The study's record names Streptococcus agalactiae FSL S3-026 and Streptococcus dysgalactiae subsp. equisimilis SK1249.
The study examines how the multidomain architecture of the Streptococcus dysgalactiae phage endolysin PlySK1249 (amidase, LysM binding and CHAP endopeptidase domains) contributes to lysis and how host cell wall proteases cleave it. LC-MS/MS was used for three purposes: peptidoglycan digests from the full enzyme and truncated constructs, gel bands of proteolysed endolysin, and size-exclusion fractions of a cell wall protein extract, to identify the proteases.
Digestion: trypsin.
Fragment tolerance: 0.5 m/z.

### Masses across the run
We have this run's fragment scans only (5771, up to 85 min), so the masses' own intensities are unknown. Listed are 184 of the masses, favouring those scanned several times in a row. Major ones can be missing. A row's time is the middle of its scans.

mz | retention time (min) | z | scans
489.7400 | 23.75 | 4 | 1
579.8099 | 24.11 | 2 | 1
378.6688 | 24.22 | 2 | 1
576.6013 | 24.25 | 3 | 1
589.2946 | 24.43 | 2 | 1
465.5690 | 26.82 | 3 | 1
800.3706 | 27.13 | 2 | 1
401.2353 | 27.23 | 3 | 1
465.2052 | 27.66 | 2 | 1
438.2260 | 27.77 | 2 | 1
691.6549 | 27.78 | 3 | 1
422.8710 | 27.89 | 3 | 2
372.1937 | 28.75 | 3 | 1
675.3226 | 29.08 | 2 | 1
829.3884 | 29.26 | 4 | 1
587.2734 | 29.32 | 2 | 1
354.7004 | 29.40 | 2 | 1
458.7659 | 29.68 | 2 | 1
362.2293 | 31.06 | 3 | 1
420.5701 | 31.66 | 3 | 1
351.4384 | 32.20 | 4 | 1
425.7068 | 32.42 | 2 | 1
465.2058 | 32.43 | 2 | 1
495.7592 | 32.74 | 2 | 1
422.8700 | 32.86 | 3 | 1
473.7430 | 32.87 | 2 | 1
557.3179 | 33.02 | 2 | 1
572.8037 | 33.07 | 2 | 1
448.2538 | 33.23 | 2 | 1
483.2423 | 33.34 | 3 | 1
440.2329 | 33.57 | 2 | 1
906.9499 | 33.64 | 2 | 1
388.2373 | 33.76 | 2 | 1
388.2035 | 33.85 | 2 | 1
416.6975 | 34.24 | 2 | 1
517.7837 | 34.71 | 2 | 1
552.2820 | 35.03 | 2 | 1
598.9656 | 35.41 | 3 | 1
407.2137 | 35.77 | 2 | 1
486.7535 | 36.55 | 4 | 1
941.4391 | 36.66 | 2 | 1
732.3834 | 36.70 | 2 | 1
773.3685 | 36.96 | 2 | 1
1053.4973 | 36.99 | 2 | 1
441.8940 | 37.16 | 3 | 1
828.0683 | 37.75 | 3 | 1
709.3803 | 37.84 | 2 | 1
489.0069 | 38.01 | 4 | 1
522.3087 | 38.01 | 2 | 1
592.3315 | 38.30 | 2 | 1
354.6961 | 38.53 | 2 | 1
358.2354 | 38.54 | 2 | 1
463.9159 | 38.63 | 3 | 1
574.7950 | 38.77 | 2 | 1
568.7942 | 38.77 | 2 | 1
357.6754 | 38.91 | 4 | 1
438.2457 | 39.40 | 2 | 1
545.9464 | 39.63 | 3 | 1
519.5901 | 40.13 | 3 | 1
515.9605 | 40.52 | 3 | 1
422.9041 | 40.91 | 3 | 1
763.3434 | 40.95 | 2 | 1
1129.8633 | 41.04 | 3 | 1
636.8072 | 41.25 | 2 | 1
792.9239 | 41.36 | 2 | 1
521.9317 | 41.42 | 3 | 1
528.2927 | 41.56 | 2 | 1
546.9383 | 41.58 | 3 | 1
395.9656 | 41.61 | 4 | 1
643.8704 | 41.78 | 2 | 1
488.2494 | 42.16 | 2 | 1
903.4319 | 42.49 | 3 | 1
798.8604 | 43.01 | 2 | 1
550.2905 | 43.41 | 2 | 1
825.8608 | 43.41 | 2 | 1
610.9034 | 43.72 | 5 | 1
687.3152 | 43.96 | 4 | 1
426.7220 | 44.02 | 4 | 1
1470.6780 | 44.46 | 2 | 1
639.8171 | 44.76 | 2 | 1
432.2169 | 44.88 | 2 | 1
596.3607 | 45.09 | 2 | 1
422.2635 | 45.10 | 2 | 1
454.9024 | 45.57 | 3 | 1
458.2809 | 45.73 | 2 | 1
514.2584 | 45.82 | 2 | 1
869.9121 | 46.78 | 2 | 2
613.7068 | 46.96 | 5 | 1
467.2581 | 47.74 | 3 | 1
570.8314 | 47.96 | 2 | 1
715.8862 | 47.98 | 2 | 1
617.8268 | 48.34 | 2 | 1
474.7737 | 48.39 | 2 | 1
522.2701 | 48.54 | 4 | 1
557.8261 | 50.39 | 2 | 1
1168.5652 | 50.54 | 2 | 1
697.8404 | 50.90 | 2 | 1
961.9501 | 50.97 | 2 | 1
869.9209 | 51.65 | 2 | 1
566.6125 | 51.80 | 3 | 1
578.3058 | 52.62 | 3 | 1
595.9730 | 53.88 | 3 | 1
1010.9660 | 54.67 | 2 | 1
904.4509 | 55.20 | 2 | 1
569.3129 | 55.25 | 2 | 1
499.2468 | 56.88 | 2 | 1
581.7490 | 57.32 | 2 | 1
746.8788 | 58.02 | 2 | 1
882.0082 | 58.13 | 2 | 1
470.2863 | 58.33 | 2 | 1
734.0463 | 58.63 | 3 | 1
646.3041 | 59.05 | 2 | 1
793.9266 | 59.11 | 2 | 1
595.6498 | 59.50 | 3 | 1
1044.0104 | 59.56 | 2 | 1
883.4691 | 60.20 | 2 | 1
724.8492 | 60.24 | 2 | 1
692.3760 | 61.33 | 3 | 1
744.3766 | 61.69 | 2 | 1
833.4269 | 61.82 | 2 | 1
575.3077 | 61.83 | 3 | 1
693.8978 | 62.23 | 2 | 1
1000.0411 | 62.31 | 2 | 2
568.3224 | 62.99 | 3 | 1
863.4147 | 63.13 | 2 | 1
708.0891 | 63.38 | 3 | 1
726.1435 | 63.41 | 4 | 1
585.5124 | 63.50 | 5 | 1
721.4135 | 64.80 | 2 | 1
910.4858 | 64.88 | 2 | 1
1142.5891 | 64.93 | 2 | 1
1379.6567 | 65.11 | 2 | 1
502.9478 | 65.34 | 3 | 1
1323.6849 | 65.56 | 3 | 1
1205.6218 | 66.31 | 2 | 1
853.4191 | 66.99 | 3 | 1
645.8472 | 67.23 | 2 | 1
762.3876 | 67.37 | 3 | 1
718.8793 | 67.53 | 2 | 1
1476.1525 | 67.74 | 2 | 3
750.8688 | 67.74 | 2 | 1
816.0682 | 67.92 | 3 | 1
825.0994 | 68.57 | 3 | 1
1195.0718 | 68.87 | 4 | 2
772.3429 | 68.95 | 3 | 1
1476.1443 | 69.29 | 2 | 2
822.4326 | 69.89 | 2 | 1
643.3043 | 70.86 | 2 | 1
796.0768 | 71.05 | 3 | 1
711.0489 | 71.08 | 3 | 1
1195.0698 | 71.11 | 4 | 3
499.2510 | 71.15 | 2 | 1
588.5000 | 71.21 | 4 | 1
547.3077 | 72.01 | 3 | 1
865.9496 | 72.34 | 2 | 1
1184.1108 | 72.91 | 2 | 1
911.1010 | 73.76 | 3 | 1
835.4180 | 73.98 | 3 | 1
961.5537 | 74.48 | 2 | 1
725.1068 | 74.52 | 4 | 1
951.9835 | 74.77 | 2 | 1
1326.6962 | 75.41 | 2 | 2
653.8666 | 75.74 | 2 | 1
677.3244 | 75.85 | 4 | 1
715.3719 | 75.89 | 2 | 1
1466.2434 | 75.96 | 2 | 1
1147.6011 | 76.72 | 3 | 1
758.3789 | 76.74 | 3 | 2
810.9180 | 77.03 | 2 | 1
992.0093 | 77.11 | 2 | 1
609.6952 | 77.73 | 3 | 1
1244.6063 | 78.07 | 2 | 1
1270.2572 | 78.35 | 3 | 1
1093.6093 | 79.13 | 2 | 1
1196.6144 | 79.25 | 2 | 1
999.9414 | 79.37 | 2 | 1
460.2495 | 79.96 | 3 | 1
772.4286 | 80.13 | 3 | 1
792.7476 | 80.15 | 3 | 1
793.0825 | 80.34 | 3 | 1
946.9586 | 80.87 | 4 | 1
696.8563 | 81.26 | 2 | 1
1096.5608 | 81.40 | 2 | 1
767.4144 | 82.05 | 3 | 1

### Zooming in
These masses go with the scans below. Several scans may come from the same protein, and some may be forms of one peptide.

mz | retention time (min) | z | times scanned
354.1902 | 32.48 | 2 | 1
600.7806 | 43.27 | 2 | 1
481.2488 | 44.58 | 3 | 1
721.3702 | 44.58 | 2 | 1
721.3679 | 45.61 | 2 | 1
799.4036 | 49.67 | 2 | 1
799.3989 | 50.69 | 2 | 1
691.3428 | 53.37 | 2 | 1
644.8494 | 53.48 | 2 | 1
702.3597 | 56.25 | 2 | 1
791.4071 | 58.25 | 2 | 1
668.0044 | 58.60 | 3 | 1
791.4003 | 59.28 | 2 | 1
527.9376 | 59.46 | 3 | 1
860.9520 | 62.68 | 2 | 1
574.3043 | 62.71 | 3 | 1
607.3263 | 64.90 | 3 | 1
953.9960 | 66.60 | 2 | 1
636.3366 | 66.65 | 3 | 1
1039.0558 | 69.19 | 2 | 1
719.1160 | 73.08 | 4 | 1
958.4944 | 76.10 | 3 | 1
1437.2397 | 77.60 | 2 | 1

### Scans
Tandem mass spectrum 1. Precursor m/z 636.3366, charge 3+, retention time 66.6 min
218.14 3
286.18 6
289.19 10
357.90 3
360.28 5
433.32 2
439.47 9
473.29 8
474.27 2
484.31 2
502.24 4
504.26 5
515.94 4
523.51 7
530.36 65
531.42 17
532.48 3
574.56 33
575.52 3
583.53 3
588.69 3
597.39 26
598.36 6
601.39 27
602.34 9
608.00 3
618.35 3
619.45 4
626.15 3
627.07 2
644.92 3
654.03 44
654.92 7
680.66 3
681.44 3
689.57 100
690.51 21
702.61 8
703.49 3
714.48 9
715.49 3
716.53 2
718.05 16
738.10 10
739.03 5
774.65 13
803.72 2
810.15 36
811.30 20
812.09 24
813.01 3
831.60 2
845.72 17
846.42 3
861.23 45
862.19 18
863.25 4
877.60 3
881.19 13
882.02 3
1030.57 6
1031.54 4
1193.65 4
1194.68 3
Fragment matches: 218.14 (y2); 286.18 (b3); 289.19 (y3); 360.28 (y4); 433.32 (b4); 439.47 (y9++); 473.29 (y5); 474.27 (y5 isotope); 504.26 (b5); 515.94 (b10++); 523.51 (y11++); 530.36 (y6); 531.42 (y6 isotope); 597.39 (b11++); 601.39 (y7); 602.34 (y7 isotope); 619.45 (b6); 654.03 (b12++); 689.57 (b13++); 702.61 (y14++); 714.48 (y8); 715.49 (y8 isotope); 718.05 (b14++); 738.10 (y15++); 774.65 (b15++); 810.15 (b16++); 845.72 (b17++); 861.23 (y17++); 877.60 (y9); 881.19 (b18++); 1030.57 (b10); 1031.54 (b10 isotope); 1193.65 (b11); 1194.68 (b11 isotope)
First choice: SVVFADNEPAYLAGIAAAK, 0.99

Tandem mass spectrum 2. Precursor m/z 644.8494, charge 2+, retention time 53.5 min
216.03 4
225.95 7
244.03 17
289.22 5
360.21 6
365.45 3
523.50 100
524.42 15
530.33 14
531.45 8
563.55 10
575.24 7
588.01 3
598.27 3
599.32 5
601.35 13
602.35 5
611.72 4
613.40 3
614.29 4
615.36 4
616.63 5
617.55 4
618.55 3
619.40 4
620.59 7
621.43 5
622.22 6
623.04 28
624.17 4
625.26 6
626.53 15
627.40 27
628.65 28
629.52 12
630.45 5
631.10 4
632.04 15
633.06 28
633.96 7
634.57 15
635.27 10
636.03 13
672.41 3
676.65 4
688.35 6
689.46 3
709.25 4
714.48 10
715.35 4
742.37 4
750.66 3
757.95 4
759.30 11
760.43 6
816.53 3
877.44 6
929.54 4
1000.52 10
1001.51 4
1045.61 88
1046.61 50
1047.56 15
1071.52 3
Relative to scan 1, the neutral mass is about 618.30 Da lighter. The peaks in common include that scan's y3, y4, y6, y7, y8, y9 and y11++. Moved by the same mass: that scan's b11 to 575.24 (b5 here).
Fragment matches: 216.03 (a2); 244.03 (b2); 289.22 (y3); 360.21 (y4); 523.50 (y11++); 530.33 (y6); 575.24 (b5); 601.35 (y7); 602.35 (y7 isotope); 636.03 (p-H2O++); 688.35 (b6); 689.46 (b6 isotope); 714.48 (y8); 715.35 (y8 isotope); 742.37 (b7-NH3); 759.30 (b7); 760.43 (b7 isotope); 816.53 (b8); 877.44 (y9); 929.54 (b9); 1000.52 (b10); 1001.51 (b10 isotope); 1045.61 (y11); 1046.61 (y11 isotope); 1071.52 (b11)
First choice: NEPAYLAGIAAAK, 0.99

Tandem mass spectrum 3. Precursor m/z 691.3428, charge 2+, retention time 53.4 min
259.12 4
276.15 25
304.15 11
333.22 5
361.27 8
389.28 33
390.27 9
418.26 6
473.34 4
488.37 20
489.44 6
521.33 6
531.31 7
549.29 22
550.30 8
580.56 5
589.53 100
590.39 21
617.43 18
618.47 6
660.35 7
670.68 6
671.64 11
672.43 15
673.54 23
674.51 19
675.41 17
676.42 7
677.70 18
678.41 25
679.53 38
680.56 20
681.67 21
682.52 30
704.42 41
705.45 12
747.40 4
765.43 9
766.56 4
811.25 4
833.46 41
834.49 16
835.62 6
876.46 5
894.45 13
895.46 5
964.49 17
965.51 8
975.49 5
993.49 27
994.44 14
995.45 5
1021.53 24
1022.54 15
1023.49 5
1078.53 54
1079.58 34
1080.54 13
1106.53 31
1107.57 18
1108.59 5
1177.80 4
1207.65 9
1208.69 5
Fragment matches: 259.12 (y2-NH3); 276.15 (y2); 304.15 (b3); 333.22 (a4); 361.27 (b4); 389.28 (y3); 418.26 (b5); 488.37 (y4); 489.44 (y4 isotope); 521.33 (a6); 531.31 (b6-H2O); 549.29 (b6); 550.30 (b6 isotope); 589.53 (y11++); 617.43 (y5); 618.47 (y5 isotope); 660.35 (b7-H2O); 678.41 (b7); 682.52 (p-H2O++); 704.42 (y6); 705.45 (y6 isotope); 747.40 (b8-H2O); 765.43 (b8); 766.56 (b8 isotope); 833.46 (y7); 834.49 (y7 isotope); 876.46 (b9-H2O); 894.45 (b9); 895.46 (b9 isotope); 964.49 (y8); 965.51 (y8 isotope); 975.49 (b10-H2O); 993.49 (b10); 994.44 (b10 isotope); 1021.53 (y9); 1022.54 (y9 isotope); 1078.53 (y10); 1079.58 (y10 isotope); 1106.53 (b11); 1107.57 (b11 isotope); 1207.65 (b12); 1208.69 (b12 isotope)
First choice: GFVGGMESEVITR, 0.99

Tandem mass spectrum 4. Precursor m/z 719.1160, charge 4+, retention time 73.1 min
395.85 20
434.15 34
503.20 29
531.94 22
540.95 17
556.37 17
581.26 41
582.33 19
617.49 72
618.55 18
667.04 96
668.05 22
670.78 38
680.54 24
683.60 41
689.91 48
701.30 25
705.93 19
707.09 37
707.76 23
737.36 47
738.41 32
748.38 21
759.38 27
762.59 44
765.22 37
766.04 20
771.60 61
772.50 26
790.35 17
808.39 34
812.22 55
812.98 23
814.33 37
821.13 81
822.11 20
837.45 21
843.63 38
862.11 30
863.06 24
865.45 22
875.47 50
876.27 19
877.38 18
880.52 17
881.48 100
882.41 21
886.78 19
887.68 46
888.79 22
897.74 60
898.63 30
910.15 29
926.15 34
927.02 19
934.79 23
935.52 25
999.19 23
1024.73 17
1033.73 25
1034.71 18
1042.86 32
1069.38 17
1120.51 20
Fragment matches: 434.15 (y4); 540.95 (y12++); 556.37 (b6); 581.26 (y5); 582.33 (y5 isotope); 689.91 (y15++); 701.30 (b7-H2O); 737.36 (y7); 748.38 (b15++); 771.60 (y16++); 790.35 (b8); 808.39 (y8); 821.13 (y17++); 862.11 (b17++); 865.45 (y9); 897.74 (b18++); 926.15 (b19++); 999.19 (y21++); 1024.73 (b22-H2O++); 1033.73 (b22++ or y22-H2O++); 1042.86 (y22++); 1120.51 (b12)
First choice: TIAAAQYASGADIVYQVAGGTGAGVFSEAK, 0.99

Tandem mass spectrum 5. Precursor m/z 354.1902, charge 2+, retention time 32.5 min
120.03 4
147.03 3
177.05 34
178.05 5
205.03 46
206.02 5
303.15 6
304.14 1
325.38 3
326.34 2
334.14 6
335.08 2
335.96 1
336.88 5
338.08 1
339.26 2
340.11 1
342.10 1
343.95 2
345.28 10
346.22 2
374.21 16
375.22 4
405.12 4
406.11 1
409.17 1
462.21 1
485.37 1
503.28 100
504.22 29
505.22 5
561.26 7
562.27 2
Fragment matches: 120.03 (imm(F)); 147.03 (y1); 177.05 (a2); 205.03 (b2); 303.15 (y3); 334.14 (b3); 345.28 (p-H2O++); 374.21 (y4); 375.22 (y4 isotope); 405.12 (b4); 406.11 (b4 isotope); 462.21 (b5); 503.28 (y5); 504.22 (y5 isotope); 561.26 (b6); 562.27 (b6 isotope)
First choice: GFEAGVK, 0.99

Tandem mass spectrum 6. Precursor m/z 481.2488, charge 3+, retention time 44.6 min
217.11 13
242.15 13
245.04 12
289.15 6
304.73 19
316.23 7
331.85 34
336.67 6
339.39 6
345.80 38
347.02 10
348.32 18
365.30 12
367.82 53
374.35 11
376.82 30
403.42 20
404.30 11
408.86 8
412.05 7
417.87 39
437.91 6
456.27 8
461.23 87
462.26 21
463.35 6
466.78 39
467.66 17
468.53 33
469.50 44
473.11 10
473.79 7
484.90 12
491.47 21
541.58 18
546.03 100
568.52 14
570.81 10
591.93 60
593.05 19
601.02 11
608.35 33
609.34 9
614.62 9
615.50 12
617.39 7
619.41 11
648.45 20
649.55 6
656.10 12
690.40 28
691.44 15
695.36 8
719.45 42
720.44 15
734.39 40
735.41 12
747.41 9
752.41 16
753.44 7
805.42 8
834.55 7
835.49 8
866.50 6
Fragment matches: 242.15 (b2); 289.15 (y3); 304.73 (y6++); 339.39 (y7-H2O++); 345.80 (b6++); 348.32 (y7++); 365.30 (b7-H2O++); 374.35 (b7++); 376.82 (y8++); 408.86 (b8-H2O++); 417.87 (b8++); 456.27 (b4); 461.23 (y5); 462.26 (y5 isotope); 491.47 (b9++); 568.52 (b11-H2O++); 601.02 (y12++); 608.35 (y6); 609.34 (y6 isotope); 619.41 (b5); 648.45 (b13++); 690.40 (b6); 691.44 (b6 isotope); 695.36 (y7); 747.41 (b7); 752.41 (y8); 753.44 (y8 isotope); 805.42 (y9-H2O); 834.55 (b8)
First choice: IKVDYAGSFGDAAK, 0.99

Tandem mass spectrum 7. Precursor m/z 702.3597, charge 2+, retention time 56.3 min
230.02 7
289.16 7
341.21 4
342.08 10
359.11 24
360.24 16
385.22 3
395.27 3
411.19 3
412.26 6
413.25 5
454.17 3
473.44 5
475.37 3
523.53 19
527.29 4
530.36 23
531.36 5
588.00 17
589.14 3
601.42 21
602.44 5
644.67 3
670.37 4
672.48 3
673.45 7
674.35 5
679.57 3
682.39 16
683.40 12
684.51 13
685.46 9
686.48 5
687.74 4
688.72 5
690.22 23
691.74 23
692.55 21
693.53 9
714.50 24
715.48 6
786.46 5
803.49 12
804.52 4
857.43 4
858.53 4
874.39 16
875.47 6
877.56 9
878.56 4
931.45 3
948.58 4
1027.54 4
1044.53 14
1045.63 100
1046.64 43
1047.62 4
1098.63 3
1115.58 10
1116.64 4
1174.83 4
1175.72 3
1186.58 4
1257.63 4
Relative to scan 2, this peptide measures about 115.02 Da heavier. Recurring here: scan 2's y3, y4, y6, y7, y8, y9, y11 and y11++. Moved by the same mass: that scan's b2 to 359.11 (b3 here), b5 to 690.22 (b6 here), b6 to 803.49 (b7 here), b7 to 874.39 (b8 here), b8 to 931.45 (b9 here).
Fragment matches: 230.02 (b2); 289.16 (y3); 341.21 (b3-H2O); 342.08 (b3-NH3); 359.11 (b3); 360.24 (y4); 473.44 (y5); 523.53 (y11++); 527.29 (b5); 530.36 (y6); 531.36 (y6 isotope); 588.00 (y12++); 601.42 (y7); 602.44 (y7 isotope); 690.22 (b6); 714.50 (y8); 715.48 (y8 isotope); 786.46 (b7-NH3); 803.49 (b7); 804.52 (b7 isotope); 857.43 (b8-NH3); 874.39 (b8); 875.47 (b8 isotope); 877.56 (y9); 878.56 (y9 isotope); 931.45 (b9); 948.58 (y10); 1027.54 (b10-NH3); 1044.53 (b10); 1045.63 (y11); 1046.64 (y11 isotope); 1098.63 (b11-NH3); 1115.58 (b11); 1116.64 (b11 isotope); 1186.58 (b12); 1257.63 (b13)
First choice: DNEPAYLAGIAAAK, 0.99

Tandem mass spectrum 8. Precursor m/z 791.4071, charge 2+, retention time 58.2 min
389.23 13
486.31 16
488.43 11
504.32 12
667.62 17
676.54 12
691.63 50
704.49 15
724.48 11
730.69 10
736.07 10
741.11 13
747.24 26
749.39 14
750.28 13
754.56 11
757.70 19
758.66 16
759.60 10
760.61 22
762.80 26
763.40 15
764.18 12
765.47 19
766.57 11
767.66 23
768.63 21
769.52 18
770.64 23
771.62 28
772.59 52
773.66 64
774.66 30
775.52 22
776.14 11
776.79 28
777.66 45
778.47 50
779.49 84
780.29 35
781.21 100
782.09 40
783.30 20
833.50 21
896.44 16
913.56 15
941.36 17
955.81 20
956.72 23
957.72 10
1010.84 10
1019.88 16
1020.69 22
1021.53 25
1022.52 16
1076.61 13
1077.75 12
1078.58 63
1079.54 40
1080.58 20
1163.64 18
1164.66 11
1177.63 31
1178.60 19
Compared with scan 3, the neutral mass is about 200.13 Da heavier. Recurring here: scan 3's y3, y4, y6, y7, y9 and y10. Moved by the same mass: scan 3's b3 to 504.32 (b5 here), b6 to 749.39 (b8 here).
Fragment matches: 389.23 (y3); 486.31 (b5-H2O); 488.43 (y4); 504.32 (b5); 691.63 (y13++); 704.49 (y6); 741.11 (y14++); 749.39 (b8); 833.50 (y7); 1021.53 (y9); 1022.52 (y9 isotope); 1076.61 (b11-H2O); 1078.58 (y10); 1079.54 (y10 isotope); 1177.63 (y11); 1178.60 (y11 isotope)
First choice: TVGFVGGMESEVITR, 0.90

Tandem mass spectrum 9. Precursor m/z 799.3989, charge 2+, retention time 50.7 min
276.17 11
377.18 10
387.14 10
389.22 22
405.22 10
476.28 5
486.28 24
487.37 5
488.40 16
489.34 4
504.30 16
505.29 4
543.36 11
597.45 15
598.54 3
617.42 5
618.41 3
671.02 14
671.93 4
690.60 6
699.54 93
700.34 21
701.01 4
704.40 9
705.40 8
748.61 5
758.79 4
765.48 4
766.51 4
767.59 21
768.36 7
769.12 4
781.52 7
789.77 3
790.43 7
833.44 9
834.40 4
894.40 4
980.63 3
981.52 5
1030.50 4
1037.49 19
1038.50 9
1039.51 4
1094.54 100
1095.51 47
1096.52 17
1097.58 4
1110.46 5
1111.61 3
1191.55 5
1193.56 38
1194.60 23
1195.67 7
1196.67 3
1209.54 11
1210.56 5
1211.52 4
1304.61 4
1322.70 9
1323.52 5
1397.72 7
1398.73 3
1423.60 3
Against scan 8, this peptide measures about 15.98 Da heavier. The peaks in common include scan 8's b5, y3, y4, y6 and y7. Moved by the same mass, divided by the ion's charge: that scan's b8 to 765.48, y9 to 1037.49, y10 to 1094.54, y11 to 1193.56, y13++ to 699.54.
Fragment matches: 276.17 (y2); 377.18 (a4); 387.14 (b4-H2O); 389.22 (y3); 405.22 (b4); 476.28 (a5); 486.28 (b5-H2O); 487.37 (b5-H2O isotope); 488.40 (y4); 489.34 (y4 isotope); 504.30 (b5); 505.29 (b5 isotope); 543.36 (b6-H2O); 597.45 (y11++); 617.42 (y5); 671.02 (y12++); 699.54 (y13++); 704.40 (y6); 765.48 (b8); 790.43 (p-H2O++); 833.44 (y7); 834.40 (y7 isotope); 894.40 (b9); 981.52 (b10); 1037.49 (y9); 1038.50 (y9 isotope); 1094.54 (y10); 1095.51 (y10 isotope); 1110.46 (b11); 1111.61 (b11 isotope); 1191.55 (b12-H2O); 1193.56 (y11); 1194.60 (y11 isotope); 1209.54 (b12); 1210.56 (b12 isotope); 1304.61 (b13-H2O); 1322.70 (b13); 1323.52 (b13 isotope); 1397.72 (y13); 1398.73 (y13 isotope); 1423.60 (b14)
First choice: TVGFVGGM[Oxidation]ESEVITR, 0.99

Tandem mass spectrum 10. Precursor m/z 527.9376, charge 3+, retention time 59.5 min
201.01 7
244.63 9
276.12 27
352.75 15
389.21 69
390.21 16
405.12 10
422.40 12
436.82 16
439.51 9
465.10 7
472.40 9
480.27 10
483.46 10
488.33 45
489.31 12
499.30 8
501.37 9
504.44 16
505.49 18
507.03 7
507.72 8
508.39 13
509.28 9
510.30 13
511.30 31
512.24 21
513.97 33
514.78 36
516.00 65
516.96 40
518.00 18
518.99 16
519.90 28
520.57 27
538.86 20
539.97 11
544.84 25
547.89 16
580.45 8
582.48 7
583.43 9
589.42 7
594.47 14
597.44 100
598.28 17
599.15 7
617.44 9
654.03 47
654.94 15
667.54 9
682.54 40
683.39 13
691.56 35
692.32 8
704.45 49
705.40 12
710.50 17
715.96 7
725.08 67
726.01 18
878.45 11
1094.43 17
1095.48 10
Same neutral mass as scan 8, in a different charge state. Recurring here: scan 8's y3, y4 and y13++.
Fragment matches: 201.01 (b2); 244.63 (y4++); 276.12 (y2); 352.75 (y6++); 389.21 (y3); 390.21 (y3 isotope); 405.12 (b4); 483.46 (b10++); 488.33 (y4); 489.31 (y4 isotope); 511.30 (y9++); 538.86 (b11-H2O++); 547.89 (b11++); 580.45 (y11-H2O++); 589.42 (y11++); 597.44 (b12++); 617.44 (y5); 654.03 (b13++); 691.56 (y13++); 704.45 (y6 or b14++); 878.45 (b9); 1094.43 (b11); 1095.48 (b11 isotope)
First choice: TVGFVGGMESEVITR, 0.99

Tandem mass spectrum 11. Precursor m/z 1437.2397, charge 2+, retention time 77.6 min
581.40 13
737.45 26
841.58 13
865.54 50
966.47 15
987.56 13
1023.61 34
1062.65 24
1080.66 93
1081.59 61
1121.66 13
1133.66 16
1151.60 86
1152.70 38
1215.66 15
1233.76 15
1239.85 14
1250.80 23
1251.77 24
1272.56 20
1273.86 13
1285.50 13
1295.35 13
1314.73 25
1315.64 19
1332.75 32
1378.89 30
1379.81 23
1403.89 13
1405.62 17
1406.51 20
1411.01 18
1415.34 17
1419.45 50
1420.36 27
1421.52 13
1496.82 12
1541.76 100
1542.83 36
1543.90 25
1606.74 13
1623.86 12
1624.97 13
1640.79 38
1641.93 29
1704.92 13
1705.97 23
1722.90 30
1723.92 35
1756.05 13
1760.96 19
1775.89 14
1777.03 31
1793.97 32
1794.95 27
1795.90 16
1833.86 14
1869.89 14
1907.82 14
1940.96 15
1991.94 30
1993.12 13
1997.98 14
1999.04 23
Same neutral mass as scan 4, in a different charge state, but 5 min later. Recurring here: that scan's y5, y7 and y9.
Fragment matches: 581.40 (y5); 737.45 (y7); 865.54 (y9); 966.47 (y10); 987.56 (b11-H2O); 1023.61 (y11); 1062.65 (y12-H2O); 1080.66 (y12); 1081.59 (y12 isotope); 1133.66 (y13-H2O); 1151.60 (y13); 1152.70 (y13 isotope); 1215.66 (b13-H2O); 1233.76 (b13); 1250.80 (y14); 1314.73 (b14-H2O); 1332.75 (b14); 1378.89 (y15); 1379.81 (y15 isotope); 1541.76 (y16); 1542.83 (y16 isotope); 1606.74 (b16-NH3); 1623.86 (b16); 1624.97 (b16 isotope); 1640.79 (y17); 1641.93 (y17 isotope); 1704.92 (b17-H2O); 1705.97 (b17-NH3); 1722.90 (b17); 1723.92 (b17 isotope); 1775.89 (b18-H2O); 1793.97 (b18); 1794.95 (b18 isotope)
First choice: TIAAAQYASGADIVYQVAGGTGAGVFSEAK, 0.90

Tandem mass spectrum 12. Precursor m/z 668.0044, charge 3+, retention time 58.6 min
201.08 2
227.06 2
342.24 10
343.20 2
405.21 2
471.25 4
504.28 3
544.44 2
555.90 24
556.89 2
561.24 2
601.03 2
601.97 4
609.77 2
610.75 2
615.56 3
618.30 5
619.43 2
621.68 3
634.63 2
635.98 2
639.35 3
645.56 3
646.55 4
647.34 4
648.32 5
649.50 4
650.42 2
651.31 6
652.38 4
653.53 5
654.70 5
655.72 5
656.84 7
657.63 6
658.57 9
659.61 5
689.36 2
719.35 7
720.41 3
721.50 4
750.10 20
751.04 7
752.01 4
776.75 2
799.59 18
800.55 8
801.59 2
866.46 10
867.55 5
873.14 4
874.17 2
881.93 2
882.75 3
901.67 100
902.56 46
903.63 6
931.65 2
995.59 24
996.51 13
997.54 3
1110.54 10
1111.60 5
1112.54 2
Compared with scan 9, the neutral mass is about 404.21 Da heavier. Recurring here: scan 9's b5 and b11. Moved by the same mass, divided by the ion's charge: that scan's y11++ to 799.59 (y14++ here), y12++ to 873.14 (y15++ here), y13++ to 901.67 (y16++ here).
Fragment matches: 201.08 (b2); 504.28 (b5); 555.90 (b11++); 618.30 (b7); 721.50 (y12++); 750.10 (y13++); 799.59 (y14++); 873.14 (y15++); 901.67 (y16++); 1110.54 (b11); 1111.60 (b11 isotope)
First choice: TVGFVGGM[Oxidation]ESEVITRFEK, 0.90

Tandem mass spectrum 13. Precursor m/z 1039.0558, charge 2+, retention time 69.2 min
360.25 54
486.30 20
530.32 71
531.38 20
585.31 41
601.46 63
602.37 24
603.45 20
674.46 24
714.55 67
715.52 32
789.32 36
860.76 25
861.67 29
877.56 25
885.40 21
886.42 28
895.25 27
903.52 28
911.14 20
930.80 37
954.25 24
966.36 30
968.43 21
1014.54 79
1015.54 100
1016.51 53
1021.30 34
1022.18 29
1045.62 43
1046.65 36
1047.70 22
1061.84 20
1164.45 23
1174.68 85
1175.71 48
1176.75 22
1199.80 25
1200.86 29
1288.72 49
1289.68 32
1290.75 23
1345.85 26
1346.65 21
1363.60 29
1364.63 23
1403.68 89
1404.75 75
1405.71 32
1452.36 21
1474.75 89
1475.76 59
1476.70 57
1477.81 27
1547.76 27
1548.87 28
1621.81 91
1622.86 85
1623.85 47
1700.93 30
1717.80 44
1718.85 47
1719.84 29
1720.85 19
Compared with scan 1, this peptide measures about 170.11 Da heavier. The peaks in common include scan 1's y4, y6, y7, y8 and y9. Shifted by that mass: scan 1's b5 to 674.46 (b7 here), b6 to 789.32 (b8 here), b11 to 1363.60 (b13 here).
Fragment matches: 360.25 (y4); 530.32 (y6); 531.38 (y6 isotope); 585.31 (b6-H2O); 601.46 (y7); 602.37 (y7 isotope); 674.46 (b7); 714.55 (y8); 715.52 (y8 isotope); 789.32 (b8); 877.56 (y9); 885.40 (b9-H2O); 886.42 (b9-NH3); 903.52 (b9); 954.25 (y19++); 1014.54 (b10-H2O); 1045.62 (y11); 1046.65 (y11 isotope); 1174.68 (y12); 1175.71 (y12 isotope); 1288.72 (y13); 1289.68 (y13 isotope); 1363.60 (b13); 1364.63 (b13 isotope); 1403.68 (y14); 1404.75 (y14 isotope); 1474.75 (y15); 1475.76 (y15 isotope); 1547.76 (b15); 1548.87 (b15 isotope); 1621.81 (y16); 1622.86 (y16 isotope); 1717.80 (b17); 1718.85 (b17 isotope); 1720.85 (y17)
First choice: VASVVFADNEPAYLAGIAAAK, 0.99

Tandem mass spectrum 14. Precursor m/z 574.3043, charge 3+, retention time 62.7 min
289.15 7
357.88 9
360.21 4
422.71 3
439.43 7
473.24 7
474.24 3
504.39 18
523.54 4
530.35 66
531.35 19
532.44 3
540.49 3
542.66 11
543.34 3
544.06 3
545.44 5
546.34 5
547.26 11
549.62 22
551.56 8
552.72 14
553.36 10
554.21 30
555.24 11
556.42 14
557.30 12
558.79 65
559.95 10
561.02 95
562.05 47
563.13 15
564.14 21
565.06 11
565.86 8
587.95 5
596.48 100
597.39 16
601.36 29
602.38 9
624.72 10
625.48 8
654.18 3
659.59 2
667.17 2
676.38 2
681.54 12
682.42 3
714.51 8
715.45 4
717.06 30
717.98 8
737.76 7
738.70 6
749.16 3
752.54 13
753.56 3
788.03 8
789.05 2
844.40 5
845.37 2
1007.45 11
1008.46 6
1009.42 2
Compared with scan 1, the neutral mass is about 186.10 Da lighter. The peaks in common include scan 1's y3, y4, y5, y6, y7, y8, y9++ and y11++. Moved by the same mass, divided by the ion's charge: that scan's b10 to 844.40 (b8 here), b10++ to 422.71 (b8++ here), b11 to 1007.45 (b9 here), b11++ to 504.39 (b9++ here), b12++ to 561.02 (b10++ here).
Fragment matches: 289.15 (y3); 357.88 (y8++); 360.21 (y4); 422.71 (b8++); 439.43 (y9++); 473.24 (y5); 504.39 (b9++); 523.54 (y11++); 530.35 (y6); 531.35 (y6 isotope); 547.26 (b5); 561.02 (b10++); 596.48 (b11++); 601.36 (y7); 602.38 (y7 isotope); 624.72 (b12++); 676.38 (b6); 681.54 (b13++); 714.51 (y8); 715.45 (y8 isotope); 717.06 (b14++); 752.54 (b15++); 788.03 (b16++); 844.40 (b8); 845.37 (b8 isotope); 1007.45 (b9); 1008.46 (b9 isotope)
First choice: VFADNEPAYLAGIAAAK, 0.99

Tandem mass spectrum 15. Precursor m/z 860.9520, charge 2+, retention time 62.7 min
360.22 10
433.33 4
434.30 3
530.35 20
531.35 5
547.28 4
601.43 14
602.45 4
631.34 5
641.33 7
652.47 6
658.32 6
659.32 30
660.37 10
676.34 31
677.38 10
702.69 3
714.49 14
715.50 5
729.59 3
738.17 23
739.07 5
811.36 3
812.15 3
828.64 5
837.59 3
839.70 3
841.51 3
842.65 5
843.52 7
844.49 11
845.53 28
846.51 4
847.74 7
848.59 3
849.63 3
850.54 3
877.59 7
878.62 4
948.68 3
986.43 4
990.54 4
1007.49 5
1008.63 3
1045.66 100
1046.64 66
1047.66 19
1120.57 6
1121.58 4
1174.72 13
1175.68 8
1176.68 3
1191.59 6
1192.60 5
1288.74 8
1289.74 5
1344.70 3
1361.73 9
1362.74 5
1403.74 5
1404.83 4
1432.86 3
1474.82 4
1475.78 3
Same neutral mass as scan 14, in a different charge state and at about the same time. The peaks in common include scan 14's b5, b6, b8, b9, y4, y6, y7 and y8.
Fragment matches: 360.22 (y4); 433.33 (b4); 530.35 (y6); 531.35 (y6 isotope); 547.28 (b5); 601.43 (y7); 602.45 (y7 isotope); 658.32 (b6-H2O); 659.32 (b6-NH3); 660.37 (b6-NH3 isotope); 676.34 (b6); 677.38 (b6 isotope); 714.49 (y8); 715.50 (y8 isotope); 738.17 (y15++); 844.49 (b8); 877.59 (y9); 878.62 (y9 isotope); 948.68 (y10); 990.54 (b9-NH3); 1007.49 (b9); 1008.63 (b9 isotope); 1045.66 (y11); 1046.64 (y11 isotope); 1120.57 (b10); 1121.58 (b10 isotope); 1174.72 (y12); 1175.68 (y12 isotope); 1191.59 (b11); 1192.60 (b11 isotope); 1288.74 (y13); 1289.74 (y13 isotope); 1344.70 (b13-NH3); 1361.73 (b13); 1362.74 (b13 isotope); 1403.74 (y14); 1432.86 (b14); 1474.82 (y15)
First choice: VFADNEPAYLAGIAAAK, 0.99

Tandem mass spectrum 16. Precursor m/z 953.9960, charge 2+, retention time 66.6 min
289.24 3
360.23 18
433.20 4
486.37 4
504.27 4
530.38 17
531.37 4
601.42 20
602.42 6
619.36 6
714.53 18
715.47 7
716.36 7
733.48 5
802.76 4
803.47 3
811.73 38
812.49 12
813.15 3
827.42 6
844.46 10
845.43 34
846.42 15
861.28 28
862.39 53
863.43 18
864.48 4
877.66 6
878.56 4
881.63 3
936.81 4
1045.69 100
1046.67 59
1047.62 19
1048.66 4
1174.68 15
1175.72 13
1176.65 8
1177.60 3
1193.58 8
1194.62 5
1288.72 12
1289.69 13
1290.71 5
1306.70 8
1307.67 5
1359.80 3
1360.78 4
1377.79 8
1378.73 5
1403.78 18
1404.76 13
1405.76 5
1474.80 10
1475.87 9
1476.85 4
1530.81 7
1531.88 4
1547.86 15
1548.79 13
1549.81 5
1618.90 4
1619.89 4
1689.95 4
Same neutral mass as scan 1, in a different charge state and at about the same time. The peaks in common include that scan's b11, y3, y4, y6, y7, y8, y9 and y17++.
Fragment matches: 289.24 (y3); 360.23 (y4); 433.20 (b4); 486.37 (b5-H2O); 504.27 (b5); 530.38 (y6); 531.37 (y6 isotope); 601.42 (y7); 602.42 (y7 isotope); 619.36 (b6); 714.53 (y8); 716.36 (b7-NH3); 733.48 (b7); 811.73 (y16++); 844.46 (b8-H2O); 845.43 (b8-NH3); 846.42 (b8-NH3 isotope); 861.28 (y17++); 862.39 (b8); 863.43 (b8 isotope); 877.66 (y9); 878.56 (y9 isotope); 1045.69 (y11); 1046.67 (y11 isotope); 1174.68 (y12); 1175.72 (y12 isotope); 1193.58 (b11); 1194.62 (b11 isotope); 1288.72 (y13); 1289.69 (b12-NH3); 1290.71 (b12-NH3 isotope); 1306.70 (b12); 1307.67 (b12 isotope); 1359.80 (b13-H2O); 1360.78 (b13-NH3); 1377.79 (b13); 1378.73 (b13 isotope); 1403.78 (y14); 1404.76 (y14 isotope); 1474.80 (y15); 1475.87 (y15 isotope); 1530.81 (b15-NH3); 1531.88 (b15-NH3 isotope); 1547.86 (b15); 1548.79 (b15 isotope); 1618.90 (b16); 1619.89 (b16 isotope); 1689.95 (b17)
First choice: SVVFADNEPAYLAGIAAAK, 0.99

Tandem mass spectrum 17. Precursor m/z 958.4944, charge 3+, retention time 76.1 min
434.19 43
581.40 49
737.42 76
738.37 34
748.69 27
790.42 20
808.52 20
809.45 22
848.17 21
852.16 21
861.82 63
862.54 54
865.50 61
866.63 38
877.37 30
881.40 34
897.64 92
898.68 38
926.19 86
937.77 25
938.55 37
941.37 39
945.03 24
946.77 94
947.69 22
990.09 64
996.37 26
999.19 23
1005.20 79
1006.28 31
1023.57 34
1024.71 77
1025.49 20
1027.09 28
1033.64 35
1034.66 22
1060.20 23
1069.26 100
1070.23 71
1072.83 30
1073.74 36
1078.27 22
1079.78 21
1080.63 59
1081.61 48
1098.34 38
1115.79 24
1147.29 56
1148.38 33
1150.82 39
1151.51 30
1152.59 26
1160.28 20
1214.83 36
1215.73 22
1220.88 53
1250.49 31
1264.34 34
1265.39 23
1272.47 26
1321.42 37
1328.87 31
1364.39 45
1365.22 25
Same neutral mass as scan 11, in a different charge state, but 2 min earlier. The peaks in common include scan 11's y5, y7, y9, y11, y12, y13 and y14.
Fragment matches: 434.19 (y4); 581.40 (y5); 737.42 (y7); 738.37 (y7 isotope); 748.69 (b15++); 790.42 (b8); 808.52 (y8); 861.82 (b17++); 865.50 (y9); 866.63 (y9 isotope); 877.37 (b9 or y18++); 897.64 (b18++); 926.19 (b19++); 999.19 (y21++); 1005.20 (b21++); 1023.57 (y11); 1024.71 (b22-H2O++); 1033.64 (b22++); 1060.20 (b23-H2O++); 1069.26 (b23++); 1078.27 (y23++); 1080.63 (y12); 1081.61 (y12 isotope); 1147.29 (b25++); 1151.51 (y13); 1152.59 (y13 isotope); 1220.88 (b26++); 1250.49 (y14); 1264.34 (b27++); 1328.87 (b28++); 1364.39 (b29++)
First choice: TIAAAQYASGADIVYQVAGGTGAGVFSEAK, 0.90

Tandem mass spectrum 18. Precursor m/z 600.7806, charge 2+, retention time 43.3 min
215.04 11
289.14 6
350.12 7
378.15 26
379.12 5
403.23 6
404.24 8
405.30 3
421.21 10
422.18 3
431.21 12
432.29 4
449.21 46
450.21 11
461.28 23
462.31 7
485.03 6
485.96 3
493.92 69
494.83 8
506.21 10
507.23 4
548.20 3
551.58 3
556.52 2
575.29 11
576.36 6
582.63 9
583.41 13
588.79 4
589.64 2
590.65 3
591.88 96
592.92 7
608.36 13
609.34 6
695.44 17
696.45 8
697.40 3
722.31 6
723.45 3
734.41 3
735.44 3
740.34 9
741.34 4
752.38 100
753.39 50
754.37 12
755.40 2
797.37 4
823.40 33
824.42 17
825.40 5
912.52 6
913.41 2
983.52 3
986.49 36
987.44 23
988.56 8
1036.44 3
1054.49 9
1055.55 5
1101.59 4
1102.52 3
Compared with scan 6, the neutral mass is about 241.18 Da lighter. Shared peaks include scan 6's y3, y5, y6, y7 and y8. Moved by the same mass: that scan's b4 to 215.04 (b2 here), b5 to 378.15 (b3 here), b6 to 449.21 (b4 here), b7 to 506.21 (b5 here).
Fragment matches: 215.04 (b2); 289.14 (y3); 350.12 (a3); 378.15 (b3); 379.12 (b3 isotope); 404.24 (y4); 405.30 (y4 isotope); 421.21 (a4); 431.21 (b4-H2O); 432.29 (b4-H2O isotope); 449.21 (b4); 450.21 (b4 isotope); 461.28 (y5); 462.31 (y5 isotope); 493.92 (y10++); 506.21 (b5); 507.23 (b5 isotope); 575.29 (b6-H2O); 591.88 (p-H2O++); 608.36 (y6); 609.34 (y6 isotope); 695.44 (y7); 696.45 (y7 isotope); 722.31 (b7-H2O); 723.45 (b7-H2O isotope); 734.41 (y8-H2O); 740.34 (b7); 741.34 (b7 isotope); 752.38 (y8); 753.39 (y8 isotope); 797.37 (b8); 823.40 (y9); 824.42 (y9 isotope); 912.52 (b9); 913.41 (b9 isotope); 983.52 (b10); 986.49 (y10); 987.44 (y10 isotope); 1036.44 (b11-H2O); 1054.49 (b11); 1055.55 (b11 isotope); 1101.59 (y11)
First choice: VDYAGSFGDAAK, 0.99

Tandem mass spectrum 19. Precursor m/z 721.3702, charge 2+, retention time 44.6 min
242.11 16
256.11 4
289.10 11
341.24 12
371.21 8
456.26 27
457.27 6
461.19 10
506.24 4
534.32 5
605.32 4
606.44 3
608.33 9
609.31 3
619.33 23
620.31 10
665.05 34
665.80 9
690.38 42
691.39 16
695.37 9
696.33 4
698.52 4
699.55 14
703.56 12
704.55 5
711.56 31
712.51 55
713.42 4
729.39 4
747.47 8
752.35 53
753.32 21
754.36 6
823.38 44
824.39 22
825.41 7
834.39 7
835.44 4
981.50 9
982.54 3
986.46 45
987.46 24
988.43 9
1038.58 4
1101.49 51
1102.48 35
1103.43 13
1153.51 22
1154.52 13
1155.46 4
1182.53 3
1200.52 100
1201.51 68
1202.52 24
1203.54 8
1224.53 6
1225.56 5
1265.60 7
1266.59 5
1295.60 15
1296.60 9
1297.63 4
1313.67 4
The same neutral mass as scan 6, in a different charge state and at about the same time. The peaks in common include that scan's b6, b7, b8, y3, y5, y6, y7 and y8.
Fragment matches: 242.11 (b2); 289.10 (y3); 341.24 (b3); 456.26 (b4); 457.27 (b4 isotope); 461.19 (y5); 608.33 (y6); 609.31 (y6 isotope); 619.33 (b5); 620.31 (b5 isotope); 665.05 (y13++); 690.38 (b6); 691.39 (b6 isotope); 695.37 (y7); 696.33 (y7 isotope); 712.51 (p-H2O++); 729.39 (b7-H2O); 747.47 (b7); 752.35 (y8); 753.32 (y8 isotope); 823.38 (y9); 824.39 (y9 isotope); 834.39 (b8); 835.44 (b8 isotope); 981.50 (b9); 982.54 (b9 isotope); 986.46 (y10); 987.46 (y10 isotope); 1038.58 (b10); 1101.49 (y11); 1102.48 (y11 isotope); 1153.51 (b11); 1154.52 (b11 isotope); 1182.53 (y12-H2O); 1200.52 (y12); 1201.51 (y12 isotope); 1224.53 (b12); 1225.56 (b12 isotope); 1295.60 (b13); 1296.60 (b13 isotope)
First choice: IKVDYAGSFGDAAK, 0.99

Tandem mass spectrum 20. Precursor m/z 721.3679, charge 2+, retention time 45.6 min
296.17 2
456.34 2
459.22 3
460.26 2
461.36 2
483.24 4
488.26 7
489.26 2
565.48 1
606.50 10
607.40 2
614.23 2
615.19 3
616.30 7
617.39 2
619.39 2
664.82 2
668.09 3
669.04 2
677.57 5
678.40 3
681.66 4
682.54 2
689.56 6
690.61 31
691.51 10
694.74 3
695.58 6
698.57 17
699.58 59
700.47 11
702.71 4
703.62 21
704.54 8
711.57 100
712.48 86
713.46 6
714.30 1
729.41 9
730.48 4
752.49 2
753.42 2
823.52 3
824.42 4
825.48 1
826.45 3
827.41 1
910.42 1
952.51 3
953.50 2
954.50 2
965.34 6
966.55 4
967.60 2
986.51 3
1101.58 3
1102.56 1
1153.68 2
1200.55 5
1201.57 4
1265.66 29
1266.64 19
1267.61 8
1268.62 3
Same neutral mass as scan 6, at another charge. The peaks in common include that scan's b6, y5, y7 and y8.
Fragment matches: 461.36 (y5); 677.57 (y7-H2O); 690.61 (b6); 691.51 (b6 isotope); 695.58 (y7); 729.41 (b7-H2O); 752.49 (y8); 823.52 (y9); 986.51 (y10); 1101.58 (y11); 1102.56 (y11 isotope); 1153.68 (b11)
First choice: IKVDYAGSFGDAAK, 0.99

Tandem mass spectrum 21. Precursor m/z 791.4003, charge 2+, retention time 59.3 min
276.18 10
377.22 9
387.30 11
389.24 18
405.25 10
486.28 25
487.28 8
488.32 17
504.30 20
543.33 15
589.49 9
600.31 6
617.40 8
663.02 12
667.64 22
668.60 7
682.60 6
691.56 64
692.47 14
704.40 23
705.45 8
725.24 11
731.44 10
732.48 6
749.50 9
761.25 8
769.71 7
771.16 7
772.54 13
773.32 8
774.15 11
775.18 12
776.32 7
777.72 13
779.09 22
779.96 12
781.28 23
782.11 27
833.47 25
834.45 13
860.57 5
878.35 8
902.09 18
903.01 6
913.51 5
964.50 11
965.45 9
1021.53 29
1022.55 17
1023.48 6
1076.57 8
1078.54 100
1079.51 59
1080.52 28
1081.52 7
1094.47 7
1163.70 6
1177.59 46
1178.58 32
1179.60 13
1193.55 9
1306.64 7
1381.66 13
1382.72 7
The same neutral mass as scan 10, at another charge and at about the same time. Shared peaks include scan 10's b9, b11, y2, y3, y4, y5, y11++ and y13++.
Fragment matches: 276.18 (y2); 377.22 (a4); 387.30 (b4-H2O); 389.24 (y3); 405.25 (b4); 486.28 (b5-H2O); 488.32 (y4); 504.30 (b5); 543.33 (b6-H2O); 589.49 (y11++); 617.40 (y5); 663.02 (y12++); 691.56 (y13++); 704.40 (y6); 705.45 (y6 isotope); 731.44 (b8-H2O); 732.48 (b8-H2O isotope); 749.50 (b8); 833.47 (y7); 834.45 (y7 isotope); 878.35 (b9); 964.50 (y8); 965.45 (b10); 1021.53 (y9); 1022.55 (y9 isotope); 1076.57 (b11-H2O); 1078.54 (y10); 1079.51 (y10 isotope); 1094.47 (b11); 1177.59 (y11); 1178.58 (y11 isotope); 1193.55 (b12); 1381.66 (y13); 1382.72 (y13 isotope)
First choice: TVGFVGGMESEVITR, 0.99

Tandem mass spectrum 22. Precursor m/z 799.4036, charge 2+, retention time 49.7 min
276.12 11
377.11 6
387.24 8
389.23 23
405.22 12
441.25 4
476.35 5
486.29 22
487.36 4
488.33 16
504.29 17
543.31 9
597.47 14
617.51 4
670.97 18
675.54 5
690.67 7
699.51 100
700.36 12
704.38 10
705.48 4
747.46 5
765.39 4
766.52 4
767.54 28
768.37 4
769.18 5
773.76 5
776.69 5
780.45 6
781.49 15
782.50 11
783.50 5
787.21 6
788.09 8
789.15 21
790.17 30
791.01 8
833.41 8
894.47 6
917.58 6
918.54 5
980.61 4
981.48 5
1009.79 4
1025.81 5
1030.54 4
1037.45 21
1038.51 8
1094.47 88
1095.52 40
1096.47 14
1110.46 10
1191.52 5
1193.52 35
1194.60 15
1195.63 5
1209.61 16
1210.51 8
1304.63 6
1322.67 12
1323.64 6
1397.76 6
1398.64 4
Same precursor as scan 9. Recurring here: scan 9's y7, y9, y10, y11, y11++, y12++, y13 and y13++.
Fragment matches: 276.12 (y2); 377.11 (a4); 387.24 (b4-H2O); 389.23 (y3); 405.22 (b4); 476.35 (a5); 486.29 (b5-H2O); 487.36 (b5-H2O isotope); 488.33 (y4); 504.29 (b5); 543.31 (b6-H2O); 597.47 (y11++); 670.97 (y12++); 699.51 (y13++); 704.38 (y6); 705.48 (y6 isotope); 747.46 (b8-H2O); 765.39 (b8); 790.17 (p-H2O++); 833.41 (y7); 894.47 (b9); 981.48 (b10); 1037.45 (y9); 1038.51 (y9 isotope); 1094.47 (y10); 1095.52 (y10 isotope); 1110.46 (b11); 1191.52 (b12-H2O); 1193.52 (y11); 1194.60 (y11 isotope); 1209.61 (b12); 1210.51 (b12 isotope); 1304.63 (b13-H2O); 1322.67 (b13 or y12-H2O); 1397.76 (y13); 1398.64 (y13 isotope)
First choice: TVGFVGGM[Oxidation]ESEVITR, 0.99

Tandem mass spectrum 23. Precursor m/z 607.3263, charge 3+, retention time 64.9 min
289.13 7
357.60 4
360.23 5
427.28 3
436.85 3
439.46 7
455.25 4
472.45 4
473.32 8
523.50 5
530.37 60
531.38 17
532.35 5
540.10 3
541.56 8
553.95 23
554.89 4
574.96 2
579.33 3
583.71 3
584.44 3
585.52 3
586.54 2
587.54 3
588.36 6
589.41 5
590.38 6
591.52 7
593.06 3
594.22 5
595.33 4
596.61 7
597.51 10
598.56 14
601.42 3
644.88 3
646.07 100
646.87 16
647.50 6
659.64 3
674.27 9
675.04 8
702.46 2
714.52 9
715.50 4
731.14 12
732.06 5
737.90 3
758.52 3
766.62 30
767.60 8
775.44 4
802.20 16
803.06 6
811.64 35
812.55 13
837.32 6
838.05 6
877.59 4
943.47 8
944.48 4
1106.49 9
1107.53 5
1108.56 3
Relative to scan 16, the neutral mass is about 87.02 Da lighter. The peaks in common include that scan's y3, y4, y6, y8, y9 and y16++. Moved by the same mass: scan 16's b8 to 775.44 (b7 here), b11 to 1106.49 (b10 here).
Fragment matches: 289.13 (y3); 360.23 (y4); 439.46 (y9++); 473.32 (y5); 523.50 (y11++); 530.37 (y6); 531.38 (y6 isotope); 553.95 (b10++); 644.88 (y13++); 646.07 (b12++); 674.27 (b13++); 702.46 (y14++); 714.52 (y8); 715.50 (y8 isotope); 731.14 (b14++); 737.90 (y15++); 766.62 (b15++); 775.44 (b7); 802.20 (b16++); 811.64 (y16++); 877.59 (y9); 943.47 (b9); 944.48 (b9 isotope); 1106.49 (b10); 1107.53 (b10 isotope)
First choice: VVFADNEPAYLAGIAAAK, 0.99

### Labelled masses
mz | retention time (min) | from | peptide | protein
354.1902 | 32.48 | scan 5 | GFEAGVK | Membrane protein (A0A0H1U3E5)
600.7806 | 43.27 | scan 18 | VDYAGSFGDAAK | Membrane protein (A0A0H1U3E5)
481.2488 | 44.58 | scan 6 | IKVDYAGSFGDAAK | Membrane protein (A0A0H1U3E5)
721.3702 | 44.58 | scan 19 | IKVDYAGSFGDAAK | Membrane protein (A0A0H1U3E5)
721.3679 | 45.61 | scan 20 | IKVDYAGSFGDAAK | Membrane protein (A0A0H1U3E5)
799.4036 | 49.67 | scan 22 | TVGFVGGM[Oxidation]ESEVITR | Membrane protein (A0A0H1U3E5)
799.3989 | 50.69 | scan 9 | TVGFVGGM[Oxidation]ESEVITR | Membrane protein (A0A0H1U3E5)
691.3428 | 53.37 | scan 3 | GFVGGMESEVITR | Membrane protein (A0A0H1U3E5)
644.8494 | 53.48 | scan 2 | NEPAYLAGIAAAK | Membrane protein (A0A0H1U3E5)
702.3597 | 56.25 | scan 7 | DNEPAYLAGIAAAK | Membrane protein (A0A0H1U3E5)
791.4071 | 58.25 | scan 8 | TVGFVGGMESEVITR | Membrane protein (A0A0H1U3E5)
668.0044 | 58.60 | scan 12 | TVGFVGGM[Oxidation]ESEVITRFEK | Membrane protein (A0A0H1U3E5)
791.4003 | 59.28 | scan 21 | TVGFVGGMESEVITR | Membrane protein (A0A0H1U3E5)
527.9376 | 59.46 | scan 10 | TVGFVGGMESEVITR | Membrane protein (A0A0H1U3E5)
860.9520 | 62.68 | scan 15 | VFADNEPAYLAGIAAAK | Membrane protein (A0A0H1U3E5)
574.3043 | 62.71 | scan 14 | VFADNEPAYLAGIAAAK | Membrane protein (A0A0H1U3E5)
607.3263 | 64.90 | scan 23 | VVFADNEPAYLAGIAAAK | Membrane protein (A0A0H1U3E5)
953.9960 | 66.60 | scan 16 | SVVFADNEPAYLAGIAAAK | Membrane protein (A0A0H1U3E5)
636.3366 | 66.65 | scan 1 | SVVFADNEPAYLAGIAAAK | Membrane protein (A0A0H1U3E5)
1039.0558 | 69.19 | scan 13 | VASVVFADNEPAYLAGIAAAK | Membrane protein (A0A0H1U3E5)
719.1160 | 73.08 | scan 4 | TIAAAQYASGADIVYQVAGGTGAGVFSEAK | Membrane protein (A0A0H1U3E5)
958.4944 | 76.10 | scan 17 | TIAAAQYASGADIVYQVAGGTGAGVFSEAK | Membrane protein (A0A0H1U3E5)
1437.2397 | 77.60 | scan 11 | TIAAAQYASGADIVYQVAGGTGAGVFSEAK | Membrane protein (A0A0H1U3E5)

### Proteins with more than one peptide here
- Scans 1, 2, 3, 4, 5, 6, 7, 8, 9, 10, 11, 12, 13, 14, 15, 16, 17, 18, 19, 20, 21, 22 and 23: 13 peptides of Membrane protein (tmpC_2, A0A0H1U3E5). These scans cover residues 137-157, 163-187, 195-208 and 211-240 of its 349 residues.